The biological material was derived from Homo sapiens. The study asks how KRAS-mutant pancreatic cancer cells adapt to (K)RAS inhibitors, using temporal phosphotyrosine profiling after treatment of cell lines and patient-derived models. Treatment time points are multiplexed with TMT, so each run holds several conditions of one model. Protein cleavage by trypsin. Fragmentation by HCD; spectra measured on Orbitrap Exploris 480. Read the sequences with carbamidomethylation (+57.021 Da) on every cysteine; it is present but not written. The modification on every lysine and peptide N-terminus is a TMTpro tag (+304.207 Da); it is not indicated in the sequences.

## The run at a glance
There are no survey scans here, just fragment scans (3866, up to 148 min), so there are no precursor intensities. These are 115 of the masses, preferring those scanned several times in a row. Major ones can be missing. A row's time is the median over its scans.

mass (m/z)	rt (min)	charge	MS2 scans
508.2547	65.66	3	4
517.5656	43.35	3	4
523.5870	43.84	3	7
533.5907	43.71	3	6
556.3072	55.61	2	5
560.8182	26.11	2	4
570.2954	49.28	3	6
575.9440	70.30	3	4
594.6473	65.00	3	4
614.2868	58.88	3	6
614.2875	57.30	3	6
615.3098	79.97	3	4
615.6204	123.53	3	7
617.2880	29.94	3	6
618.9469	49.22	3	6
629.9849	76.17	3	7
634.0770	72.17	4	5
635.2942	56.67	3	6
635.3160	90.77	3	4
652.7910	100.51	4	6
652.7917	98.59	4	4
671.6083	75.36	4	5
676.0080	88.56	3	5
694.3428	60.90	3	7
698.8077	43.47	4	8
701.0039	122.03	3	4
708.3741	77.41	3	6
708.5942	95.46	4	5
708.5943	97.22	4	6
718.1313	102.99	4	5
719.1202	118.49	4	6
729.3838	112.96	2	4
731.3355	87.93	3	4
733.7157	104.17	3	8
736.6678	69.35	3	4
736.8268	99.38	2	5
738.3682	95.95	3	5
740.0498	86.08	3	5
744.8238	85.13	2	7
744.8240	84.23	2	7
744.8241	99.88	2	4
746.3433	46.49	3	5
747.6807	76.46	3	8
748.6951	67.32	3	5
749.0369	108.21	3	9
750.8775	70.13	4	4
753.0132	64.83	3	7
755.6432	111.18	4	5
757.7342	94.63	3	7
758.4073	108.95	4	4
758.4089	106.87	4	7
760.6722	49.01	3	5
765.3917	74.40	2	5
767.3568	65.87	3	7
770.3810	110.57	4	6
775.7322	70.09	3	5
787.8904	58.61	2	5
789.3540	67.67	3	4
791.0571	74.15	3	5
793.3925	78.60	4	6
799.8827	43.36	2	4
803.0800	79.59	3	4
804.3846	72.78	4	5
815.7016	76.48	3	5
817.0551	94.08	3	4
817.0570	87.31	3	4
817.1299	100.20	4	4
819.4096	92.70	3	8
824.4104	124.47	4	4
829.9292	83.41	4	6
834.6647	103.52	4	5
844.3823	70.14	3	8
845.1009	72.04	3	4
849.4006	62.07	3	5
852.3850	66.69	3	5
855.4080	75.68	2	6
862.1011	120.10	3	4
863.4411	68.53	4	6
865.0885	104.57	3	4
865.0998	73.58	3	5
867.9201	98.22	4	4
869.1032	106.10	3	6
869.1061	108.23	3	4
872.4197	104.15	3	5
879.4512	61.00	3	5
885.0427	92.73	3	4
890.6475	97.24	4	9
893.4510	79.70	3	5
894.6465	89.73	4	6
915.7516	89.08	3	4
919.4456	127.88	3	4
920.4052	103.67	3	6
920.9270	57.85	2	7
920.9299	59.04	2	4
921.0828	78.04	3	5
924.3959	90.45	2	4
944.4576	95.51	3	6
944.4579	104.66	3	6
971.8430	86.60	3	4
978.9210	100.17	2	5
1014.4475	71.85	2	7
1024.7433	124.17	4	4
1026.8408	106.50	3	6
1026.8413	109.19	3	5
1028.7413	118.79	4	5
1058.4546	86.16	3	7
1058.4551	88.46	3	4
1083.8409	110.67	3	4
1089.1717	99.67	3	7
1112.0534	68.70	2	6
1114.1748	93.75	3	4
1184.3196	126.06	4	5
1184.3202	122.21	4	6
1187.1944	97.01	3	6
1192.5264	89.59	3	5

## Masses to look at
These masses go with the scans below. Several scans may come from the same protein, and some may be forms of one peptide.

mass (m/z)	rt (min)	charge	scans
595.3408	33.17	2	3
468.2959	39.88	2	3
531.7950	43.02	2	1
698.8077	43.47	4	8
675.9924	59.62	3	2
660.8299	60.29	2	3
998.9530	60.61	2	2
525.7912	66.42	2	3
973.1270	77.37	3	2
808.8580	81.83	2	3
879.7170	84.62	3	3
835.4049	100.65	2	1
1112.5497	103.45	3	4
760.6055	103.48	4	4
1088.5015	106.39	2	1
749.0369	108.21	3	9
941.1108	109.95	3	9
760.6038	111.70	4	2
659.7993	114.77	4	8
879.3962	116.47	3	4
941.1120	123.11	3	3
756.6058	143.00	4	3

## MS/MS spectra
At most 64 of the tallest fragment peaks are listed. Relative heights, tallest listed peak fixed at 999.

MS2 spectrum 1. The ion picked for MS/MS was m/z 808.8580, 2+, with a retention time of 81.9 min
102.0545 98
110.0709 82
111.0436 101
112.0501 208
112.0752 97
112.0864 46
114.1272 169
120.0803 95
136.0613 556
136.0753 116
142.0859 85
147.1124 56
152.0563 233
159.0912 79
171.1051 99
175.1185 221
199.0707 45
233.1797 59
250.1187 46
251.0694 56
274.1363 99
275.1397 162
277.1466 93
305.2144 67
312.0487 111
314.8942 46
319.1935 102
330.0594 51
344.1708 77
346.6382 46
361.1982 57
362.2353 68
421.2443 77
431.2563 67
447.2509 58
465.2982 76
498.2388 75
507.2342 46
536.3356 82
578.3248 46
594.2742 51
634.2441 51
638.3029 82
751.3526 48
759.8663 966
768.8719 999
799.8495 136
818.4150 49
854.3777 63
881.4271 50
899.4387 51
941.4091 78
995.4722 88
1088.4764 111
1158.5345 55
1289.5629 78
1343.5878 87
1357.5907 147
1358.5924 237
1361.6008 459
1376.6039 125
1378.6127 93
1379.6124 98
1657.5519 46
Best match: GS(ph)FSSENYWR
Conf.: 0.99
Source protein: RNA demethylase ALKBH5 (ALKBH5, Q6P6C2)
Fragment annotation: immonium E = 102.0545 | immonium R-NH3 = 112.0864 | immonium F = 120.0803 | immonium Y = 136.0753 | immonium W = 159.0912 | y1+ = 175.1185 | intact tag = 305.2144 | y2-NH3+ = 344.1708 | y2+ = 361.1982 | b1+ = 362.2353 | b2-H3PO4+ = 431.2563 | y3-NH3+ = 507.2342 | b3-H3PO4+ = 578.3248 | y4+ = 638.3029 | precursor-H3PO4++ = 759.8663 | precursor-H2O++ = 799.8495 | y6+ = 854.3777 | b6-H3PO4+ = 881.4271 | y7+ = 941.4091 | b7-H3PO4+ = 995.4722 | y8+ = 1088.4764 | b8-H3PO4+ = 1158.5345

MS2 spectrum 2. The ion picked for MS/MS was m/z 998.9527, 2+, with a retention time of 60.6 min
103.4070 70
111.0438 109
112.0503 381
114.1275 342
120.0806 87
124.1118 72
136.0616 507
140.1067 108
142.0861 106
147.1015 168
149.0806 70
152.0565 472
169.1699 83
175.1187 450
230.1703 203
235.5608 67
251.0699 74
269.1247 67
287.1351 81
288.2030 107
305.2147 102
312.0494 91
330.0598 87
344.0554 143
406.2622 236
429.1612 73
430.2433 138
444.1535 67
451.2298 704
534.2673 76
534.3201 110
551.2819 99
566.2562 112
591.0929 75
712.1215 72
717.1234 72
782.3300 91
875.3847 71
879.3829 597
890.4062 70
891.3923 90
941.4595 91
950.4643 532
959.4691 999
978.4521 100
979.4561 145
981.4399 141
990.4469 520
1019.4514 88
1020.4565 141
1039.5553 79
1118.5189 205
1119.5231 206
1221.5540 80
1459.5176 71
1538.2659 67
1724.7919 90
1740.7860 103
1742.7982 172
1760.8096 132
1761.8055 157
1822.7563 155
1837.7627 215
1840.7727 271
Best match: TQY(ph)NQVPSEDFER
Conf.: 0.99
Source protein: Coxsackievirus and adenovirus receptor (CXADR, P78310)
Fragment annotation: immonium F = 120.0806 | y1+ = 175.1187 | y2-NH3+ = 287.1351 | intact tag = 305.2147 | b1+ = 406.2622 | PSED internal = 429.1612 | y3+ = 451.2298 | b2+ = 534.3201 | y4+ = 566.2562 | y6+ = 782.3300 | y7+ = 879.3829 | b4+ = 891.3923 | y8+ = 978.4521 | precursor-NH3++ = 990.4469 | b5+ = 1019.4514 | b6+ = 1118.5189 | b6+ 13C = 1119.5231

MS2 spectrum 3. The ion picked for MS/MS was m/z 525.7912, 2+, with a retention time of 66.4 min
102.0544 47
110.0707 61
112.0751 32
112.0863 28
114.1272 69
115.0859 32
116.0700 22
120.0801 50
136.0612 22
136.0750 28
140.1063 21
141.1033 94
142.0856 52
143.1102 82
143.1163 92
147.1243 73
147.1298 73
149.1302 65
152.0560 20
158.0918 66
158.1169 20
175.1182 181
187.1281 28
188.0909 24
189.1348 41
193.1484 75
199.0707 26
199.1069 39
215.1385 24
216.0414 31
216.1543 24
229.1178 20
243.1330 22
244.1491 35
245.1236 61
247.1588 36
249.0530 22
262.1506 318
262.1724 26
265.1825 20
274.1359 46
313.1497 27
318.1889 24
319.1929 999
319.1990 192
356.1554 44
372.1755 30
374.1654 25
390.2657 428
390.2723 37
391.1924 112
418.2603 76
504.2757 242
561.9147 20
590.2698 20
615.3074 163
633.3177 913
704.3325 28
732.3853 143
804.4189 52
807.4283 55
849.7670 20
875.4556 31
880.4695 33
Best match: no reliable match

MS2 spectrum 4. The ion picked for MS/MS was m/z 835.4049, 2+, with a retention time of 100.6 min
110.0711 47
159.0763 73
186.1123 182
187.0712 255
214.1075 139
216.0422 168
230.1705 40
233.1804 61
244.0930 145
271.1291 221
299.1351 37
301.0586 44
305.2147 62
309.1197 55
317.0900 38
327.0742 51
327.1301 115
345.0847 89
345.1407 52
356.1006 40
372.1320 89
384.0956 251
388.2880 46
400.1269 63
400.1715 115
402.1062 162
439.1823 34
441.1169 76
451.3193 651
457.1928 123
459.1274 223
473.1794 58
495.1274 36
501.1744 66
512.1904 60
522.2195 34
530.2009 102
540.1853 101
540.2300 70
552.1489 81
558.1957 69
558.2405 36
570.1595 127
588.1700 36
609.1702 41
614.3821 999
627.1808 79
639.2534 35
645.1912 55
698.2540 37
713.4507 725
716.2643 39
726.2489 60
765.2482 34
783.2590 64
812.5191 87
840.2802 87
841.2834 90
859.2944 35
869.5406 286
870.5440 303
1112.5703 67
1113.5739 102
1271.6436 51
Best match: unassigned

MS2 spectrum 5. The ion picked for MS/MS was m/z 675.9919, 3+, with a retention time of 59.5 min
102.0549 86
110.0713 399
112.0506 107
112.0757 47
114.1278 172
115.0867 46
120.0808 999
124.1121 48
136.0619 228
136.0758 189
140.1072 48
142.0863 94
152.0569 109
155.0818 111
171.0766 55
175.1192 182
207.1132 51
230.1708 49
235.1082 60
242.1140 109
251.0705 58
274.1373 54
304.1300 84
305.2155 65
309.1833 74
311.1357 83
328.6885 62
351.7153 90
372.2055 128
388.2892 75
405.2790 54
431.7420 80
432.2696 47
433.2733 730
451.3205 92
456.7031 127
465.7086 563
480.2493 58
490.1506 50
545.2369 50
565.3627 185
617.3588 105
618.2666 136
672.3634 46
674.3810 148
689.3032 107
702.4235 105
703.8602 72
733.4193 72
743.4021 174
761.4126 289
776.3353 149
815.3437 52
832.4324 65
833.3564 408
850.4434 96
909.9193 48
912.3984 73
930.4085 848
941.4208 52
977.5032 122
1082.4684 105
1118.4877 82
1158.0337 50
Best match: QPSGSFSTPGSATY(ph)VR
Conf.: 0.99
Source protein: Signal-induced proliferation-associated 1-like protein 3 (SIPA1L3, O60292)
Fragment annotation: immonium F = 120.0808 | immonium Y = 136.0758 | PG internal = 155.0818 | y1+ = 175.1192 | SF-CO internal = 207.1132 | SF internal = 235.1082 | PSG internal = 242.1140 | intact tag = 305.2155 | a1+ = 405.2790 | b1+ = 433.2733 | y8-H2O++ = 456.7031 | y8++ = 465.7086 | b3+ = 617.3588 | y4+ = 618.2666 | b4+ = 674.3810 | y5+ = 689.3032 | a5+ = 733.4193 | b5-H2O+ = 743.4021 | b5+ = 761.4126 | y6+ = 776.3353 | y7-H2O+ = 815.3437 | y7+ = 833.3564 | y8-H2O+ = 912.3984 | y8+ = 930.4085 | b7-H2O+ = 977.5032 | y10+ = 1118.4877

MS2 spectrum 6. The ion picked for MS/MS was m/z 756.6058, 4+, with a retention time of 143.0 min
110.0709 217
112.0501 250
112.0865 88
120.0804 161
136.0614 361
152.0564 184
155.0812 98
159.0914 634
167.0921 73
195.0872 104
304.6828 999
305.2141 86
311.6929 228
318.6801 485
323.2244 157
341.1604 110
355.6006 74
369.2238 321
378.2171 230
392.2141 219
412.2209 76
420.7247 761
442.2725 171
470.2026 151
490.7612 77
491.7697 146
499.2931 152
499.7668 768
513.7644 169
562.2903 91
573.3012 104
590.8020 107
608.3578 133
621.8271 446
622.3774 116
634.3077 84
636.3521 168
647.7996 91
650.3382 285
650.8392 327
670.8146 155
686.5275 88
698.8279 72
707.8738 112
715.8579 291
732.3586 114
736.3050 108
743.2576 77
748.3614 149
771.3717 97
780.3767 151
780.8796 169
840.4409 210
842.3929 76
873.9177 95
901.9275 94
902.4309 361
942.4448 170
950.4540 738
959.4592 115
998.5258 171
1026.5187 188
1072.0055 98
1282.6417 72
Best match: HGHFGWPGWEMGPPGNWS(ph)PRPPR
Conf.: 0.99
Source protein: Sequestosome-1 (SQSTM1, Q13501)
Fragment annotation: immonium H = 110.0709 | immonium R-NH3 = 112.0865 | immonium F = 120.0804 | PG internal = 155.0812 | immonium W = 159.0914 | GH-CO internal = 167.0921 | GH internal = 195.0872 | intact tag = 305.2141 | y5++ = 311.6929 | b3++ = 318.6801 | GWP internal = 341.1604 | y3+ = 369.2238 | b4++ = 392.2141 | b5++ = 420.7247 | b1+ = 442.2725 | PGWE internal = 470.2026 | b2+ = 499.2931 | b6++ = 513.7644 | b7++ = 562.2903 | y10-H3PO4++ = 573.3012 | b8++ = 590.8020 | a3+ = 608.3578 | y11-H3PO4++ = 621.8271 | y5+ = 622.3774 | b3+ = 636.3521 | y12-H3PO4++ = 650.3382 | y12-H3PO4++ 13C = 650.8392 | y11++ = 670.8146 | y13-H3PO4++ = 715.8579 | b10++ = 748.3614 | y6-H2O+ = 771.3717 | y14-H3PO4++ = 780.3767 | y14-H3PO4++ 13C = 780.8796 | b5+ = 840.4409 | b12++ = 842.3929 | y16-H3PO4++ = 901.9275 | y17-H3PO4++ = 950.4540 | a6+ = 998.5258 | b6+ = 1026.5187 | y19-H3PO4++ = 1072.0055

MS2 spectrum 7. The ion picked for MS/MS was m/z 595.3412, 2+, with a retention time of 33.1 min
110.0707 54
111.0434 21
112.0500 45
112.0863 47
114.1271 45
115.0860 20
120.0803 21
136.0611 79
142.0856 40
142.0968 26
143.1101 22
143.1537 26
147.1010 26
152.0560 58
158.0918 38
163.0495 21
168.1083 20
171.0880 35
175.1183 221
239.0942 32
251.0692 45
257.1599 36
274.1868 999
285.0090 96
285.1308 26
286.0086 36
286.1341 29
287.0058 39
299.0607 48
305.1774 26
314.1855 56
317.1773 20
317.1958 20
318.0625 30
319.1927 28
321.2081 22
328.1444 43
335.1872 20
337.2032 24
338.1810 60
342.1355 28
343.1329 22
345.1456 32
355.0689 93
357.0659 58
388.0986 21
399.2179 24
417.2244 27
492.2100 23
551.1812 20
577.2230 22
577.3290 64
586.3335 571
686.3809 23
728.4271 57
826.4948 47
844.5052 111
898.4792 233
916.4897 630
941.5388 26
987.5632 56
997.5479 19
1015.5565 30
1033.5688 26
Best match: none found

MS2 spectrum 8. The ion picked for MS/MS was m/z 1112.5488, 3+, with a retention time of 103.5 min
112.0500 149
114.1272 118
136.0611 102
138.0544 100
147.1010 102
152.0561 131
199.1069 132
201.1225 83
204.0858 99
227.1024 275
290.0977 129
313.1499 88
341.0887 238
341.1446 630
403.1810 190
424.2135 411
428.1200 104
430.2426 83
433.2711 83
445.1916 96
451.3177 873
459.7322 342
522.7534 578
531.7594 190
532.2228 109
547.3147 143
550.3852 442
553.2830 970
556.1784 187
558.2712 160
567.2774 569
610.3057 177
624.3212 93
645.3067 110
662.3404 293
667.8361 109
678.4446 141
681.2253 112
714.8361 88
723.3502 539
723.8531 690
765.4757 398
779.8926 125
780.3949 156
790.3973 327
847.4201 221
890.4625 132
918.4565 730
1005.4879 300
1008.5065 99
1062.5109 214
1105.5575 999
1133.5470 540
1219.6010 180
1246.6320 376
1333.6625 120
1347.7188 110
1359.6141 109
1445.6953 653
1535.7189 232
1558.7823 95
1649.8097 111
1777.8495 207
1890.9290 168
Best match: GANDQGASGALSSDLELPENPY(ph)SQVK
Conf.: 0.99
Source protein: Cingulin (CGN, Q9P2M7)
Fragment annotation: PE-CO internal = 199.1069 | LS internal = 201.1225 | PE internal = 227.1024 | SSD internal = 290.0977 | PY(ph) internal = 341.0887 | PEN internal = 341.1446 | LSSD internal = 403.1810 | PY(ph)S internal = 428.1200 | b2+ = 433.2711 | SDLE internal = 445.1916 | y1+ = 451.3177 | b3+ = 547.3147 | y2+ = 550.3852 | y6++ = 553.2830 | PY(ph)SQ internal = 556.1784 | y7++ = 610.3057 | b4+ = 662.3404 | y3+ = 678.4446 | PENPY(ph) internal = 681.2253 | y9-NH3++ = 714.8361 | y9++ = 723.3502 | y9++ 13C = 723.8531 | y4+ = 765.4757 | y10++ = 779.8926 | y10++ 13C = 780.3949 | b5+ = 790.3973 | b6+ = 847.4201 | a7+ = 890.4625 | b7+ = 918.4565 | b8+ = 1005.4879 | y5+ = 1008.5065 | b9+ = 1062.5109 | y6+ = 1105.5575 | b10+ = 1133.5470 | y7+ = 1219.6010 | b11+ = 1246.6320 | b12+ = 1333.6625 | y9+ = 1445.6953 | b14+ = 1535.7189 | y10+ = 1558.7823 | b16+ = 1777.8495 | b17+ = 1890.9290

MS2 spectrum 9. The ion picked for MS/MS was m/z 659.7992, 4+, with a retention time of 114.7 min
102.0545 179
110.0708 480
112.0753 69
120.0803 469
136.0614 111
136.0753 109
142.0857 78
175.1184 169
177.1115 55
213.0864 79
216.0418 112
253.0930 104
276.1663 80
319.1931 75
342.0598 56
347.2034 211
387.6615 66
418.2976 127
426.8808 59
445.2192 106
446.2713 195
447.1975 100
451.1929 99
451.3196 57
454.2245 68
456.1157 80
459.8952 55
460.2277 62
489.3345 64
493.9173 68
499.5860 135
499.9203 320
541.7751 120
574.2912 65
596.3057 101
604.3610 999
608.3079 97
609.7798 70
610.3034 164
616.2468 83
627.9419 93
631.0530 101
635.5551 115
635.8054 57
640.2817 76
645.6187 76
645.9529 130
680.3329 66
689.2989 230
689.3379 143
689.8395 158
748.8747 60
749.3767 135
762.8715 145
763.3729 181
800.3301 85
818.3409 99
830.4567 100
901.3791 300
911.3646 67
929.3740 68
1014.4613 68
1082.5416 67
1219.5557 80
Best match: IADPEHDHTGFLT(ph)EY(ph)VATR
Conf.: 0.99
Source protein: Mitogen-activated protein kinase 3 (MAPK3, P27361)
Fragment annotation: immonium E = 102.0545 | immonium H = 110.0708 | immonium F = 120.0803 | immonium Y = 136.0753 | y1+ = 175.1184 | DP internal = 213.0864 | immonium Y(ph) = 216.0418 | HD internal = 253.0930 | y2+ = 276.1663 | y3+ = 347.2034 | b1+ = 418.2976 | y4+ = 446.2713 | y7-H3PO4++ = 451.1929 | b10+++ = 459.8952 | b10+++ 13C = 460.2277 | b2+ = 489.3345 | b7++ = 541.7751 | b3+ = 604.3610 | y10-H3PO4++ = 609.7798 | b8++ = 610.3034 | PEHDH internal = 616.2468 | b10-H2O++ = 680.3329 | y5+ = 689.2989 | b10++ = 689.3379 | b10++ 13C = 689.8395 | b11++ = 762.8715 | b11++ 13C = 763.3729 | y6-H2O+ = 800.3301 | y6+ = 818.3409 | b5+ = 830.4567 | y7-H3PO4+ = 901.3791 | y8-H3PO4+ = 1014.4613 | b7+ = 1082.5416

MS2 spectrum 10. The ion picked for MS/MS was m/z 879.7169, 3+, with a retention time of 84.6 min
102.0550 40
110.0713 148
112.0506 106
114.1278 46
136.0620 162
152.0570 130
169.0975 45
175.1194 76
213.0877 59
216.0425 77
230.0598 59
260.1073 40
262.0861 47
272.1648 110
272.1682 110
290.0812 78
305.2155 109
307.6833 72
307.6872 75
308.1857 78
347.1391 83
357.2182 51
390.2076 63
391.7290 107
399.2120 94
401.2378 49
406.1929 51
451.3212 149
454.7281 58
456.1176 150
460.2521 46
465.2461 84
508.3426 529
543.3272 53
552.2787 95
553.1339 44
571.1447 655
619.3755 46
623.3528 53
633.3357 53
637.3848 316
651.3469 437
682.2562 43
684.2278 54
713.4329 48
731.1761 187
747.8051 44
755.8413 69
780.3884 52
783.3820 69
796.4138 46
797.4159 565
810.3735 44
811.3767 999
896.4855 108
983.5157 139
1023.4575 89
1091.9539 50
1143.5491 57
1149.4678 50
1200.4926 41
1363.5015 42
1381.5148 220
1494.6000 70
Best match: CSVCPDY(ph)DLCSVCEGK
Conf.: 0.99
Source protein: Sequestosome-1 (SQSTM1, Q13501)
Fragment annotation: immonium E = 102.0550 | PD internal = 213.0877 | immonium Y(ph) = 216.0425 | VC internal = 260.1073 | CE-CO internal = 262.0861 | CE internal = 290.0812 | intact tag = 305.2155 | SVC internal = 347.1391 | y4-H2O++ = 390.2076 | y4++ = 399.2120 | y1+ = 451.3212 | PDY(ph) internal = 456.1176 | b1+ = 465.2461 | y2+ = 508.3426 | b2+ = 552.2787 | PDY(ph)D internal = 571.1447 | y3-H2O+ = 619.3755 | a3+ = 623.3528 | b3-H2O+ = 633.3357 | y3+ = 637.3848 | b3+ = 651.3469 | PDY(ph)DL internal = 684.2278 | y4-NH3+ = 780.3884 | a4+ = 783.3820 | y4+ = 797.4159 | b4+ = 811.3767 | y5+ = 896.4855 | y6+ = 983.5157 | b6+ = 1023.4575 | y7+ = 1143.5491 | b8-H2O+ = 1363.5015 | b8+ = 1381.5148 | b9+ = 1494.6000

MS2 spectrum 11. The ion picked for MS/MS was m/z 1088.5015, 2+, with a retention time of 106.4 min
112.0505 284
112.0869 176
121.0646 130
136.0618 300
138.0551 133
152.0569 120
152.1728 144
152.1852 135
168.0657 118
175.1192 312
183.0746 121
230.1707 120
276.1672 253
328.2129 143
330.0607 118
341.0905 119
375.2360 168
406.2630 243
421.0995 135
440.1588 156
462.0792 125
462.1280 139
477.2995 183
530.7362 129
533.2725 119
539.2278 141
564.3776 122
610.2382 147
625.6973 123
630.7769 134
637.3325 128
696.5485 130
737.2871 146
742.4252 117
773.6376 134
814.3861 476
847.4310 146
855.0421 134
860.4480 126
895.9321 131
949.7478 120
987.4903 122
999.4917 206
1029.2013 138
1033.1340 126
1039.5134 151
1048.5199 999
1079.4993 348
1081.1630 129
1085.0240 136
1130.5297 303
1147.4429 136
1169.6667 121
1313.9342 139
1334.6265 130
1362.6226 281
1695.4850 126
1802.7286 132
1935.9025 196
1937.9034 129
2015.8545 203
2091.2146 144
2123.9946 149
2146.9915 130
Best match: TACTNFMMTPY(ph)VVTR
Conf.: 0.99
Source protein: Mitogen-activated protein kinase 9 (MAPK9, P45984)
Fragment annotation: immonium R-NH3 = 112.0869 | y1+ = 175.1192 | y2+ = 276.1672 | y3+ = 375.2360 | b1+ = 406.2630 | PY(ph)V internal = 440.1588 | b2+ = 477.2995 | PY(ph)VV internal = 539.2278 | b3+ = 637.3325 | y6+ = 814.3861 | b6+ = 999.4917 | precursor-H3PO4++ = 1039.5134 | precursor-H2O++ = 1079.4993 | b7+ = 1130.5297 | a9+ = 1334.6265 | b9+ = 1362.6226

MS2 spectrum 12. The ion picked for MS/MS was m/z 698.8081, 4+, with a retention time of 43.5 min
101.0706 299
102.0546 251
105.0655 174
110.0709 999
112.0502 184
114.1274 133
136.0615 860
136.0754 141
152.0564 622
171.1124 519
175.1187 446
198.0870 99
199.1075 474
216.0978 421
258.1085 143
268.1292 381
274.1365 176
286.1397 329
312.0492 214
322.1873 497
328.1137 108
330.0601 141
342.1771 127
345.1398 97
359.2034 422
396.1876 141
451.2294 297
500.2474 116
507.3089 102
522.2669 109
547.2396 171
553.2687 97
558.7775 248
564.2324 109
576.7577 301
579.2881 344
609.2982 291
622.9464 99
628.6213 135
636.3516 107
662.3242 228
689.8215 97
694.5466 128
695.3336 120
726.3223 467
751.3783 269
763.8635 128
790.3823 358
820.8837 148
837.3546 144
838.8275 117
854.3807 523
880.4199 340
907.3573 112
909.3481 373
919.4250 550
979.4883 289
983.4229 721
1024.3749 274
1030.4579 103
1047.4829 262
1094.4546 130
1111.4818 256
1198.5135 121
Best match: TTEDEVHICHNQDGY(ph)SYPSR
Conf.: 0.90
Source protein: Low-density lipoprotein receptor (LDLR, P01130)
Fragment annotation: immonium Q = 101.0706 | immonium E = 102.0546 | immonium H = 110.0709 | immonium Y = 136.0754 | y1+ = 175.1187 | y3-NH3+ = 342.1771 | y3+ = 359.2034 | b2+ = 507.3089 | y4+ = 522.2669 | b7++ = 558.7775 | y5+ = 609.2982 | b13+++ = 628.6213 | b3+ = 636.3516 | precursor-NH3++++ = 694.5466 | b9++ = 695.3336 | b4+ = 751.3783 | b10++ = 763.8635 | b11++ = 820.8837 | y13++ = 838.8275 | b5+ = 880.4199 | y14++ = 907.3573 | y7+ = 909.3481 | b6+ = 979.4883 | y8+ = 1024.3749

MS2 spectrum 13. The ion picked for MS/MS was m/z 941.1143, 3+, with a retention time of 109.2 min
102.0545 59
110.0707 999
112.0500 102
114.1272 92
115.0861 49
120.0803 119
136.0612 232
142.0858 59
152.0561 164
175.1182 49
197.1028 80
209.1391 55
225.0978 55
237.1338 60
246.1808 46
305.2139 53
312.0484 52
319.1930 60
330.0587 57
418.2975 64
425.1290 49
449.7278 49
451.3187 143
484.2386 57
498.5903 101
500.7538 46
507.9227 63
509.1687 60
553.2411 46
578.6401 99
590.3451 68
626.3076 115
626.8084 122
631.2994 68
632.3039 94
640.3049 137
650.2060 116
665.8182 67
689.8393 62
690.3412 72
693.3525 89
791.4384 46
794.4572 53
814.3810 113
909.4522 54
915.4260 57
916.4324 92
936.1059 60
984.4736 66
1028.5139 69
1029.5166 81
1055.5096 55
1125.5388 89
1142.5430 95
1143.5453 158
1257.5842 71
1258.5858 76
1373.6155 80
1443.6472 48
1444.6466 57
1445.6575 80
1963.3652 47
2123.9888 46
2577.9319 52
Best match: LCDFGSASHVADNDITPY(ph)LVSR
Conf.: 0.99
Source protein: Serine/threonine-protein kinase PRP4 homolog (PRP4K, Q13523)
Fragment annotation: immonium H = 110.0707 | immonium F = 120.0803 | y1+ = 175.1182 | SH-CO internal = 197.1028 | HV-CO internal = 209.1391 | SH internal = 225.0978 | HV internal = 237.1338 | intact tag = 305.2139 | b1+ = 418.2975 | PY(ph)LV internal = 553.2411 | b9-H2O++ = 631.2994 | b9++ = 640.3049 | b10++ = 689.8393 | b10++ 13C = 690.3412 | b3+ = 693.3525 | y6+ = 814.3810 | y7+ = 915.4260 | b6+ = 984.4736 | y8+ = 1028.5139 | y8+ 13C = 1029.5166 | b7+ = 1055.5096 | y9-H2O+ = 1125.5388 | b8+ = 1142.5430 | y9+ = 1143.5453 | y10+ = 1257.5842 | y10+ 13C = 1258.5858 | y12+ = 1443.6472 | y12+ 13C = 1444.6466 | y12+ 13C2 = 1445.6575

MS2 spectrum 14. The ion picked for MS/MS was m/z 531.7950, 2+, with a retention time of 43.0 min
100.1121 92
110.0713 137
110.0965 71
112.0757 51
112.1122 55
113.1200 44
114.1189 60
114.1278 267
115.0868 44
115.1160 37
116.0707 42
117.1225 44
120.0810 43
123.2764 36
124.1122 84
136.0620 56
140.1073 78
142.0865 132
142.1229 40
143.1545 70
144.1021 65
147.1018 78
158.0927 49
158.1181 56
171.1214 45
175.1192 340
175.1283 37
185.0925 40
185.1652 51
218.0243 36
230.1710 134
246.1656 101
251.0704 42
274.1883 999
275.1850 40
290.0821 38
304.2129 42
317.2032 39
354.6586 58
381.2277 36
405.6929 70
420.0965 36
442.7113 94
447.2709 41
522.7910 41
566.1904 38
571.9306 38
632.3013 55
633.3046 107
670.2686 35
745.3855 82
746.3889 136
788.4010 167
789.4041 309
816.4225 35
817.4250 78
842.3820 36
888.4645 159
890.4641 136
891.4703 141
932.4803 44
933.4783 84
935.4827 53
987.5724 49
Best match: no confident match

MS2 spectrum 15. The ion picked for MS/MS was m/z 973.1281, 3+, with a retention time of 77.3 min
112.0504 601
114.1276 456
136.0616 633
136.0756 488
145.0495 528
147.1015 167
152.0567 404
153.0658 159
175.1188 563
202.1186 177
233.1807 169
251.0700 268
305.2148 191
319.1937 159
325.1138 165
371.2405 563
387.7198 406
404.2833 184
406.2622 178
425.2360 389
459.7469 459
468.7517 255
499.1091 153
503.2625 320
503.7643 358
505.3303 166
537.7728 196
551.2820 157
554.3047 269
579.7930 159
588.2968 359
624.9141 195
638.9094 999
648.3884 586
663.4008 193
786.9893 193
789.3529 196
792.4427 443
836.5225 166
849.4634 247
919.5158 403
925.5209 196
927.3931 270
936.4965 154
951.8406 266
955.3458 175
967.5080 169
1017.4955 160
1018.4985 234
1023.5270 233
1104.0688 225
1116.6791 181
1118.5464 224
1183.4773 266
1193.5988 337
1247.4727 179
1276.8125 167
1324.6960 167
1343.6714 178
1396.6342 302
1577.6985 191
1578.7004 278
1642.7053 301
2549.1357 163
Best match: VTGTEGSSSTLVDYTSTSSTGGS(ph)PVR
Conf.: 0.95
Source protein: E3 ubiquitin-protein ligase RBBP6 (RBBP6, Q7Z6E9)
Fragment annotation: immonium Y = 136.0756 | y1+ = 175.1188 | intact tag = 305.2148 | y3+ = 371.2405 | b1+ = 404.2833 | b2+ = 505.3303 | y6-H3PO4+ = 554.3047 | b4+ = 663.4008 | b5+ = 792.4427 | b6+ = 849.4634 | y9+ = 927.3931 | b7+ = 936.4965 | y11-H3PO4+ = 1017.4955 | b8+ = 1023.5270 | y12-H3PO4+ = 1118.5464 | b10-H2O+ = 1193.5988 | b11+ = 1324.6960 | y14-H3PO4+ = 1396.6342

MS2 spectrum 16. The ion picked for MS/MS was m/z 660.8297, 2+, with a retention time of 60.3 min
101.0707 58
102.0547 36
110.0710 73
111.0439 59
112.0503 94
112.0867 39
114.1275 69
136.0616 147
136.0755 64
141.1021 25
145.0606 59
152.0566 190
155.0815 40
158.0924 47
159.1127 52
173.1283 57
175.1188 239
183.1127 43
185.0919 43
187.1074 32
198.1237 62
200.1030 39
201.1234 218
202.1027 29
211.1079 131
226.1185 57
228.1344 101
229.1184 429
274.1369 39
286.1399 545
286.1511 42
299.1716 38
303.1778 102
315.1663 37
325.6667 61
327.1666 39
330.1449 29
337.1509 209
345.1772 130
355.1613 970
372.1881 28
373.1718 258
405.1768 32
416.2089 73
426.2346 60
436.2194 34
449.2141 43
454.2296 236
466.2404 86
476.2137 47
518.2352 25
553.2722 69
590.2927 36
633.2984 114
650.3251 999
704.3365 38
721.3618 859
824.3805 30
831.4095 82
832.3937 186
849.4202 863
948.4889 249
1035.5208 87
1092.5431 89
Best match: no peptide assigned

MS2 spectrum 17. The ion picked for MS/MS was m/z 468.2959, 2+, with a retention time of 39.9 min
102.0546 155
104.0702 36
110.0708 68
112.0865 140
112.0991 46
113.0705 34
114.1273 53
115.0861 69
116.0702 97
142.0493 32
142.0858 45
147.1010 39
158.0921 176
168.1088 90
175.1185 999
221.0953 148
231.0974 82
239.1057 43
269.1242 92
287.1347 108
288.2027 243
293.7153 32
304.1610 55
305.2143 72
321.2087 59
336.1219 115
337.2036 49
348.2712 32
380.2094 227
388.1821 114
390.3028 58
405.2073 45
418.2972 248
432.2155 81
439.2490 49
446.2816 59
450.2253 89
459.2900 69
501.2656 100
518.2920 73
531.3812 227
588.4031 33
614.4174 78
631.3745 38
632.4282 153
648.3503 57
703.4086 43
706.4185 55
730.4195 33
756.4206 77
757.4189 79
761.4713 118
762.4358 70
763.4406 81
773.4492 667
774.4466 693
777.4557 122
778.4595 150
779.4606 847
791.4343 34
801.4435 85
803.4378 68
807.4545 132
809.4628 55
Best match: no peptide assigned

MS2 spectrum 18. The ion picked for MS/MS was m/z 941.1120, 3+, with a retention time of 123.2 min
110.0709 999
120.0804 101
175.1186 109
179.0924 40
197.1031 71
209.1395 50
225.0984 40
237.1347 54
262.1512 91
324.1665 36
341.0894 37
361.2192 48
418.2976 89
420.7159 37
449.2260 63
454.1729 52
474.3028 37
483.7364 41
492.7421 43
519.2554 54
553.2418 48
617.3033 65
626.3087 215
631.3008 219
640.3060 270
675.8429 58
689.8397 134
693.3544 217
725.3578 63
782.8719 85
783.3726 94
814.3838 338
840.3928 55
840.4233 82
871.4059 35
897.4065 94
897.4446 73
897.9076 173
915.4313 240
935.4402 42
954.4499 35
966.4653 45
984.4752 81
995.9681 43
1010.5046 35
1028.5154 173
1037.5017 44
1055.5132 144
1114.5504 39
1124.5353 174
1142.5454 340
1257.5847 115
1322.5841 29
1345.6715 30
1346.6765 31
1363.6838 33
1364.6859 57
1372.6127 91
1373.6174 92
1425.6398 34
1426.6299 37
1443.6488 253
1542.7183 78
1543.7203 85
Same precursor as scan 13, but 14 min later. Shared peaks include that scan's b9++, b10++, y1+, y6+, y7+, y8+, y10+ and y12+.
Best match: LCDFGSASHVADNDITPY(ph)LVSR
Conf.: 0.99
Source protein: Serine/threonine-protein kinase PRP4 homolog (PRP4K, Q13523)
Fragment annotation: immonium H = 110.0709 | immonium F = 120.0804 | y1+ = 175.1186 | SH-CO internal = 197.1031 | HV-CO internal = 209.1395 | SH internal = 225.0984 | HV internal = 237.1347 | y2+ = 262.1512 | SHV internal = 324.1665 | PY(ph) internal = 341.0894 | y3+ = 361.2192 | b1+ = 418.2976 | PY(ph)L internal = 454.1729 | y4+ = 474.3028 | PY(ph)LV internal = 553.2418 | b9-H2O++ = 631.3008 | b9++ = 640.3060 | b10++ = 689.8397 | b3+ = 693.3544 | b11++ = 725.3578 | b12++ = 782.8719 | b12++ 13C = 783.3726 | y6+ = 814.3838 | y14++ = 840.3928 | b4+ = 840.4233 | b14++ = 897.4065 | b5+ = 897.4446 | b14++ 13C = 897.9076 | y7+ = 915.4313 | precursor-NH3+++ = 935.4402 | b6-H2O+ = 966.4653 | b6+ = 984.4752 | b16-NH3++ = 995.9681 | y8-H2O+ = 1010.5046 | y8+ = 1028.5154 | b7-H2O+ = 1037.5017 | b7+ = 1055.5132 | a8+ = 1114.5504 | b8-H2O+ = 1124.5353 | b8+ = 1142.5454 | y10+ = 1257.5847 | y11+ = 1372.6127 | y11+ 13C = 1373.6174 | y12-H2O+ = 1425.6398 | y12-NH3+ = 1426.6299 | y12+ = 1443.6488 | y13+ = 1542.7183 | y13+ 13C = 1543.7203

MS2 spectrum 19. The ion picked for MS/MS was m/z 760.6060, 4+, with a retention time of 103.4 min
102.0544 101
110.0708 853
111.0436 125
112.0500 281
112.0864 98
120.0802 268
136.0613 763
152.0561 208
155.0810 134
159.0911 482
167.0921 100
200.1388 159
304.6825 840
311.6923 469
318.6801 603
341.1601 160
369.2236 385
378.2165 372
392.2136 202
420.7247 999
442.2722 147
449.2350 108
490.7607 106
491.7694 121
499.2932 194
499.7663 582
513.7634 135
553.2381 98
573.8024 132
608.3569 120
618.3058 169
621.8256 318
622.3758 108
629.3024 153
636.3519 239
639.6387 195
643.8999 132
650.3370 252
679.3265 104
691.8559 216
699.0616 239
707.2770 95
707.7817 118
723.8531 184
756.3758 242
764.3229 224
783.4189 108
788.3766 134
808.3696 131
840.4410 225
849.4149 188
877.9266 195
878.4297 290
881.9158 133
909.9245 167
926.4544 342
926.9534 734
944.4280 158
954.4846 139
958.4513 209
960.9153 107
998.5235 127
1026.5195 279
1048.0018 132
Against scan 6, this peptide measures about 16.00 Da heavier. The peaks in common include that scan's b4++, b5+, b5++, b6+, b6++, y3+, y5+ and y5++.
Best match: HGHFGWPGWEM(ox)GPPGNWS(ph)PRPPR
Conf.: 0.99
Source protein: Sequestosome-1 (SQSTM1, Q13501)
Fragment annotation: immonium E = 102.0544 | immonium H = 110.0708 | immonium R-NH3 = 112.0864 | immonium F = 120.0802 | PG internal = 155.0810 | immonium W = 159.0911 | y5++ = 311.6923 | b3++ = 318.6801 | GWP internal = 341.1601 | y3+ = 369.2236 | b4++ = 392.2136 | b5++ = 420.7247 | b1+ = 442.2722 | b2+ = 499.2932 | b6++ = 513.7634 | a3+ = 608.3569 | y11-H3PO4++ = 621.8256 | y5+ = 622.3758 | b3+ = 636.3519 | y12-H3PO4++ = 650.3370 | y13-H3PO4++ = 723.8531 | y13-NH3++ = 764.3229 | b4+ = 783.4189 | y14-H3PO4++ = 788.3766 | b5+ = 840.4410 | y16-H3PO4++ = 909.9245 | y17-H3PO4++ = 958.4513 | a6+ = 998.5235 | b6+ = 1026.5195

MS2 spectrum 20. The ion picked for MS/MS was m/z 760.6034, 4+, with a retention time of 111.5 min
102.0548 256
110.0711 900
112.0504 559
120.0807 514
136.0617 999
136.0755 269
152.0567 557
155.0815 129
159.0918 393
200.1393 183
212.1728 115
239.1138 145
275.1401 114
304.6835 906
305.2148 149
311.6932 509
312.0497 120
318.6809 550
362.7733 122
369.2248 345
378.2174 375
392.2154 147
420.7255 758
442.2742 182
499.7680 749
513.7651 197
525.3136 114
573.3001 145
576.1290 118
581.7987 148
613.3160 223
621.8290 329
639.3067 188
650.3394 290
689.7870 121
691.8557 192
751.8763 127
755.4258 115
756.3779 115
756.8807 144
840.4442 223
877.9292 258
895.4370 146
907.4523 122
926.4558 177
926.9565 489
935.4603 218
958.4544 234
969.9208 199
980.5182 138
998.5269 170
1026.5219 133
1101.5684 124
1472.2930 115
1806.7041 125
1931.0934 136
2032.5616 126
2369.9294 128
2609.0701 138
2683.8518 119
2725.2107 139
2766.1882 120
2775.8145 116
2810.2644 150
Same precursor as scan 19, but 8 min later. The peaks in common include scan 19's b3++, b4++, b5+, b5++, b6+, b6++, y3+ and y5++.
Best match: HGHFGWPGWEM(ox)GPPGNWS(ph)PRPPR
Conf.: 0.85
Source protein: Sequestosome-1 (SQSTM1, Q13501)
Fragment annotation: immonium E = 102.0548 | immonium H = 110.0711 | immonium F = 120.0807 | immonium W = 159.0918 | intact tag = 305.2148 | y5++ = 311.6932 | b3++ = 318.6809 | y3+ = 369.2248 | b4++ = 392.2154 | b5++ = 420.7255 | b1+ = 442.2742 | b6++ = 513.7651 | y10-H3PO4++ = 573.3001 | b8-H2O++ = 581.7987 | y11-H3PO4++ = 621.8290 | y12-H3PO4++ = 650.3394 | b5+ = 840.4442 | y17-H3PO4++ = 958.4544 | a6+ = 998.5269 | b6+ = 1026.5219

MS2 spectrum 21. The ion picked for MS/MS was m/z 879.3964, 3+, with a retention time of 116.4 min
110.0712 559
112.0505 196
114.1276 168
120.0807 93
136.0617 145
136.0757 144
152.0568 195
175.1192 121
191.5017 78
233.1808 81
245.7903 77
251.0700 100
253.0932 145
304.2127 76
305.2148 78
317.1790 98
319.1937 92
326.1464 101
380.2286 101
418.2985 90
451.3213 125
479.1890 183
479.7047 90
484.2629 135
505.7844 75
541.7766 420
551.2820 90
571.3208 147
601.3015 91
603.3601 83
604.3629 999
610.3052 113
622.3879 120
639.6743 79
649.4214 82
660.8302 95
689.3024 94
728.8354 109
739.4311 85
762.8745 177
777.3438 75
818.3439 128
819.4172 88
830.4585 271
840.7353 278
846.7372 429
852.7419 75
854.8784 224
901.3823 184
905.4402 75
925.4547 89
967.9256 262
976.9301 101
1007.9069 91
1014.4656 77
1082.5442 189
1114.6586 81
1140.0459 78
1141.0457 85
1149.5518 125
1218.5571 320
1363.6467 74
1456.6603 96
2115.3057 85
Same neutral mass as scan 9, in a different charge state, but 2 min later. Recurring here: that scan's b5+, b7+, b7++, b8++, b11++, y1+, y5+ and y6+.
Best match: IADPEHDHTGFLT(ph)EY(ph)VATR
Conf.: 0.98
Source protein: Mitogen-activated protein kinase 3 (MAPK3, P27361)
Fragment annotation: immonium H = 110.0712 | immonium F = 120.0807 | immonium Y = 136.0757 | y1+ = 175.1192 | HD internal = 253.0932 | intact tag = 305.2148 | b1+ = 418.2985 | DPEH internal = 479.1890 | b6++ = 484.2629 | b7++ = 541.7766 | b8-H2O++ = 601.3015 | b3+ = 604.3629 | b8++ = 610.3052 | b9++ = 660.8302 | y5+ = 689.3024 | y12-H3PO4++ = 728.8354 | b11++ = 762.8745 | y6+ = 818.3439 | b12++ = 819.4172 | b5+ = 830.4585 | precursor-H3PO4+++ = 846.7372 | y14-H3PO4++ = 854.8784 | y7-H3PO4+ = 901.3823 | b14-H3PO4++ = 925.4547 | y16-H3PO4++ = 967.9256 | y16-H2O++ = 1007.9069 | y8-H3PO4+ = 1014.4656 | b7+ = 1082.5442 | y10-H3PO4+ = 1218.5571 | y12-H3PO4+ = 1456.6603

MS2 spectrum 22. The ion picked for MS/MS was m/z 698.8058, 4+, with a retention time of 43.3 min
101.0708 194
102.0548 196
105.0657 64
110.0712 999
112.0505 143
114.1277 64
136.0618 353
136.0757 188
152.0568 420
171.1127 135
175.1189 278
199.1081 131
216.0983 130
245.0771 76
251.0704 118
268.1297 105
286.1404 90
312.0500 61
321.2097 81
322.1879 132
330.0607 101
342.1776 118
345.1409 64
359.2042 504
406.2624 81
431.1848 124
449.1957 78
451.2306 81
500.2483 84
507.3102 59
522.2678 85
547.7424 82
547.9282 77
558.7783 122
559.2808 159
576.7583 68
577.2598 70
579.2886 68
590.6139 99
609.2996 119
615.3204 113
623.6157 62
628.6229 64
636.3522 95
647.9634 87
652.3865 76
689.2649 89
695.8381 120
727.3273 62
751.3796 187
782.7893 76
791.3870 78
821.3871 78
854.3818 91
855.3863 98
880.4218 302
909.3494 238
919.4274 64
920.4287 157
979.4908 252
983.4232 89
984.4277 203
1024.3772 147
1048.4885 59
The same precursor as scan 12 and at about the same time. The peaks in common include that scan's b7++, b13+++, y1+, y3+, y4+, y5+, y7+ and y8+.
Best match: TTEDEVHICHNQDGY(ph)SYPSR
Conf.: 0.90
Alternatives: TTEDEVHICHNQDGYSY(ph)PSR 0.10
Localization is not certain.
Source protein: Low-density lipoprotein receptor (LDLR, P01130)
Fragment annotation, assuming the first: immonium Q = 101.0708 | immonium E = 102.0548 | immonium H = 110.0712 | immonium Y = 136.0757 | y1+ = 175.1189 | ED internal = 245.0771 | y3-NH3+ = 342.1776 | y3+ = 359.2042 | b1+ = 406.2624 | b2+ = 507.3102 | y4+ = 522.2678 | b7++ = 558.7783 | b7++ 13C = 559.2808 | y5+ = 609.2996 | b8++ = 615.3204 | b13+++ = 628.6229 | b3+ = 636.3522 | b4+ = 751.3796 | b5+ = 880.4218 | y7+ = 909.3494 | b6+ = 979.4908 | y8+ = 1024.3772

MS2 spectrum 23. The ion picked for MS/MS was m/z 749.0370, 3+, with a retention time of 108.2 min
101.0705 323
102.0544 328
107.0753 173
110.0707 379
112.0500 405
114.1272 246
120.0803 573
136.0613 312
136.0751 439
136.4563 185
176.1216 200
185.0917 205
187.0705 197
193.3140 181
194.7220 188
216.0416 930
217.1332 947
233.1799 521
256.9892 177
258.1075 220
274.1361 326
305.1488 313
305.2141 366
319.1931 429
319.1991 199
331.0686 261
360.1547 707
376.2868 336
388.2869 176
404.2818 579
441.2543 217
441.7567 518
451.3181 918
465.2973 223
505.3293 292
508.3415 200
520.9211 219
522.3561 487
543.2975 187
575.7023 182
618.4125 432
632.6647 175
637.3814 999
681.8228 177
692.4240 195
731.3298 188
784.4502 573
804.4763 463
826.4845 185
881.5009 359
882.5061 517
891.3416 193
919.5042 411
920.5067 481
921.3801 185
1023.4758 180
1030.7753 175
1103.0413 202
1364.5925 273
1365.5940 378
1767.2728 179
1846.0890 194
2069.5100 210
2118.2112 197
Best match: VTIADDY(ph)SDPFDAK
Conf.: 0.95
Source protein: SH2 domain-containing adapter protein B (SHB, Q15464)
Fragment annotation: immonium F = 120.0803 | immonium Y = 136.0751 | immonium Y(ph) = 216.0416 | intact tag = 305.2141 | y3++ = 319.1931 | DPF internal = 360.1547 | a1+ = 376.2868 | b1+ = 404.2818 | y5++ = 441.2543 | y1+ = 451.3181 | b2+ = 505.3293 | y2+ = 522.3561 | b3+ = 618.4125 | y3+ = 637.3814 | y4+ = 784.4502 | b5+ = 804.4763 | y5+ = 881.5009 | b6+ = 919.5042 | b6+ 13C = 920.5067 | b9+ = 1364.5925 | b9+ 13C = 1365.5940

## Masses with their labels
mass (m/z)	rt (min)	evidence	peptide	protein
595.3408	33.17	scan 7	unknown	-
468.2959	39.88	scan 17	unknown	-
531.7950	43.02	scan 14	unknown	-
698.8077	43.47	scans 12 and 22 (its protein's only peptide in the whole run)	TTEDEVHICHNQDGY(ph)SYPSR (site uncertain)	LDLR (rests on one peptide)
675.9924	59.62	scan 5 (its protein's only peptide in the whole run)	QPSGSFSTPGSATY(ph)VR	SIPA1L3 (rests on one peptide)
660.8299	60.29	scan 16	unknown	-
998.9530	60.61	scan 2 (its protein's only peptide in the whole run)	TQY(ph)NQVPSEDFER	CXADR (rests on one peptide)
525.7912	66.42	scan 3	unknown	-
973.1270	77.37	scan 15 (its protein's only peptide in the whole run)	VTGTEGSSSTLVDYTSTSSTGGS(ph)PVR	RBBP6 (rests on one peptide)
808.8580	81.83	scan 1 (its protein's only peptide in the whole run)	GS(ph)FSSENYWR	ALKBH5 (rests on one peptide)
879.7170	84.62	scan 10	CSVCPDY(ph)DLCSVCEGK	SQSTM1
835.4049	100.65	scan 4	unknown	-
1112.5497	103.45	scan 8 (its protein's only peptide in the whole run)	GANDQGASGALSSDLELPENPY(ph)SQVK	CGN (rests on one peptide)
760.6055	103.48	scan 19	HGHFGWPGWEM(ox)GPPGNWS(ph)PRPPR	SQSTM1
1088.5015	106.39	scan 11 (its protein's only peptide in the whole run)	TACTNFMMTPY(ph)VVTR	MAPK9 (rests on one peptide)
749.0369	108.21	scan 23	VTIADDY(ph)SDPFDAK	SHB
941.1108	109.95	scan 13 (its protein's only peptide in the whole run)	LCDFGSASHVADNDITPY(ph)LVSR	PRP4K (rests on one peptide)
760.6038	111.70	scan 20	HGHFGWPGWEM(ox)GPPGNWS(ph)PRPPR	SQSTM1
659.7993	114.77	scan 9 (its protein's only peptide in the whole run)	IADPEHDHTGFLT(ph)EY(ph)VATR	MAPK3 (rests on one peptide)
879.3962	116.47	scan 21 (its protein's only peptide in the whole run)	IADPEHDHTGFLT(ph)EY(ph)VATR	MAPK3 (rests on one peptide)
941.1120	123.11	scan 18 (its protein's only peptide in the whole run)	LCDFGSASHVADNDITPY(ph)LVSR	PRP4K (rests on one peptide)
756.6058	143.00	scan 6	HGHFGWPGWEMGPPGNWS(ph)PRPPR	SQSTM1

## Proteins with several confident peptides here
- Scans 6, 10, 19 and 20: 2 peptides of Sequestosome-1 (SQSTM1, Q13501). These scans cover residues 142-157 and 190-212 of its 440 residues.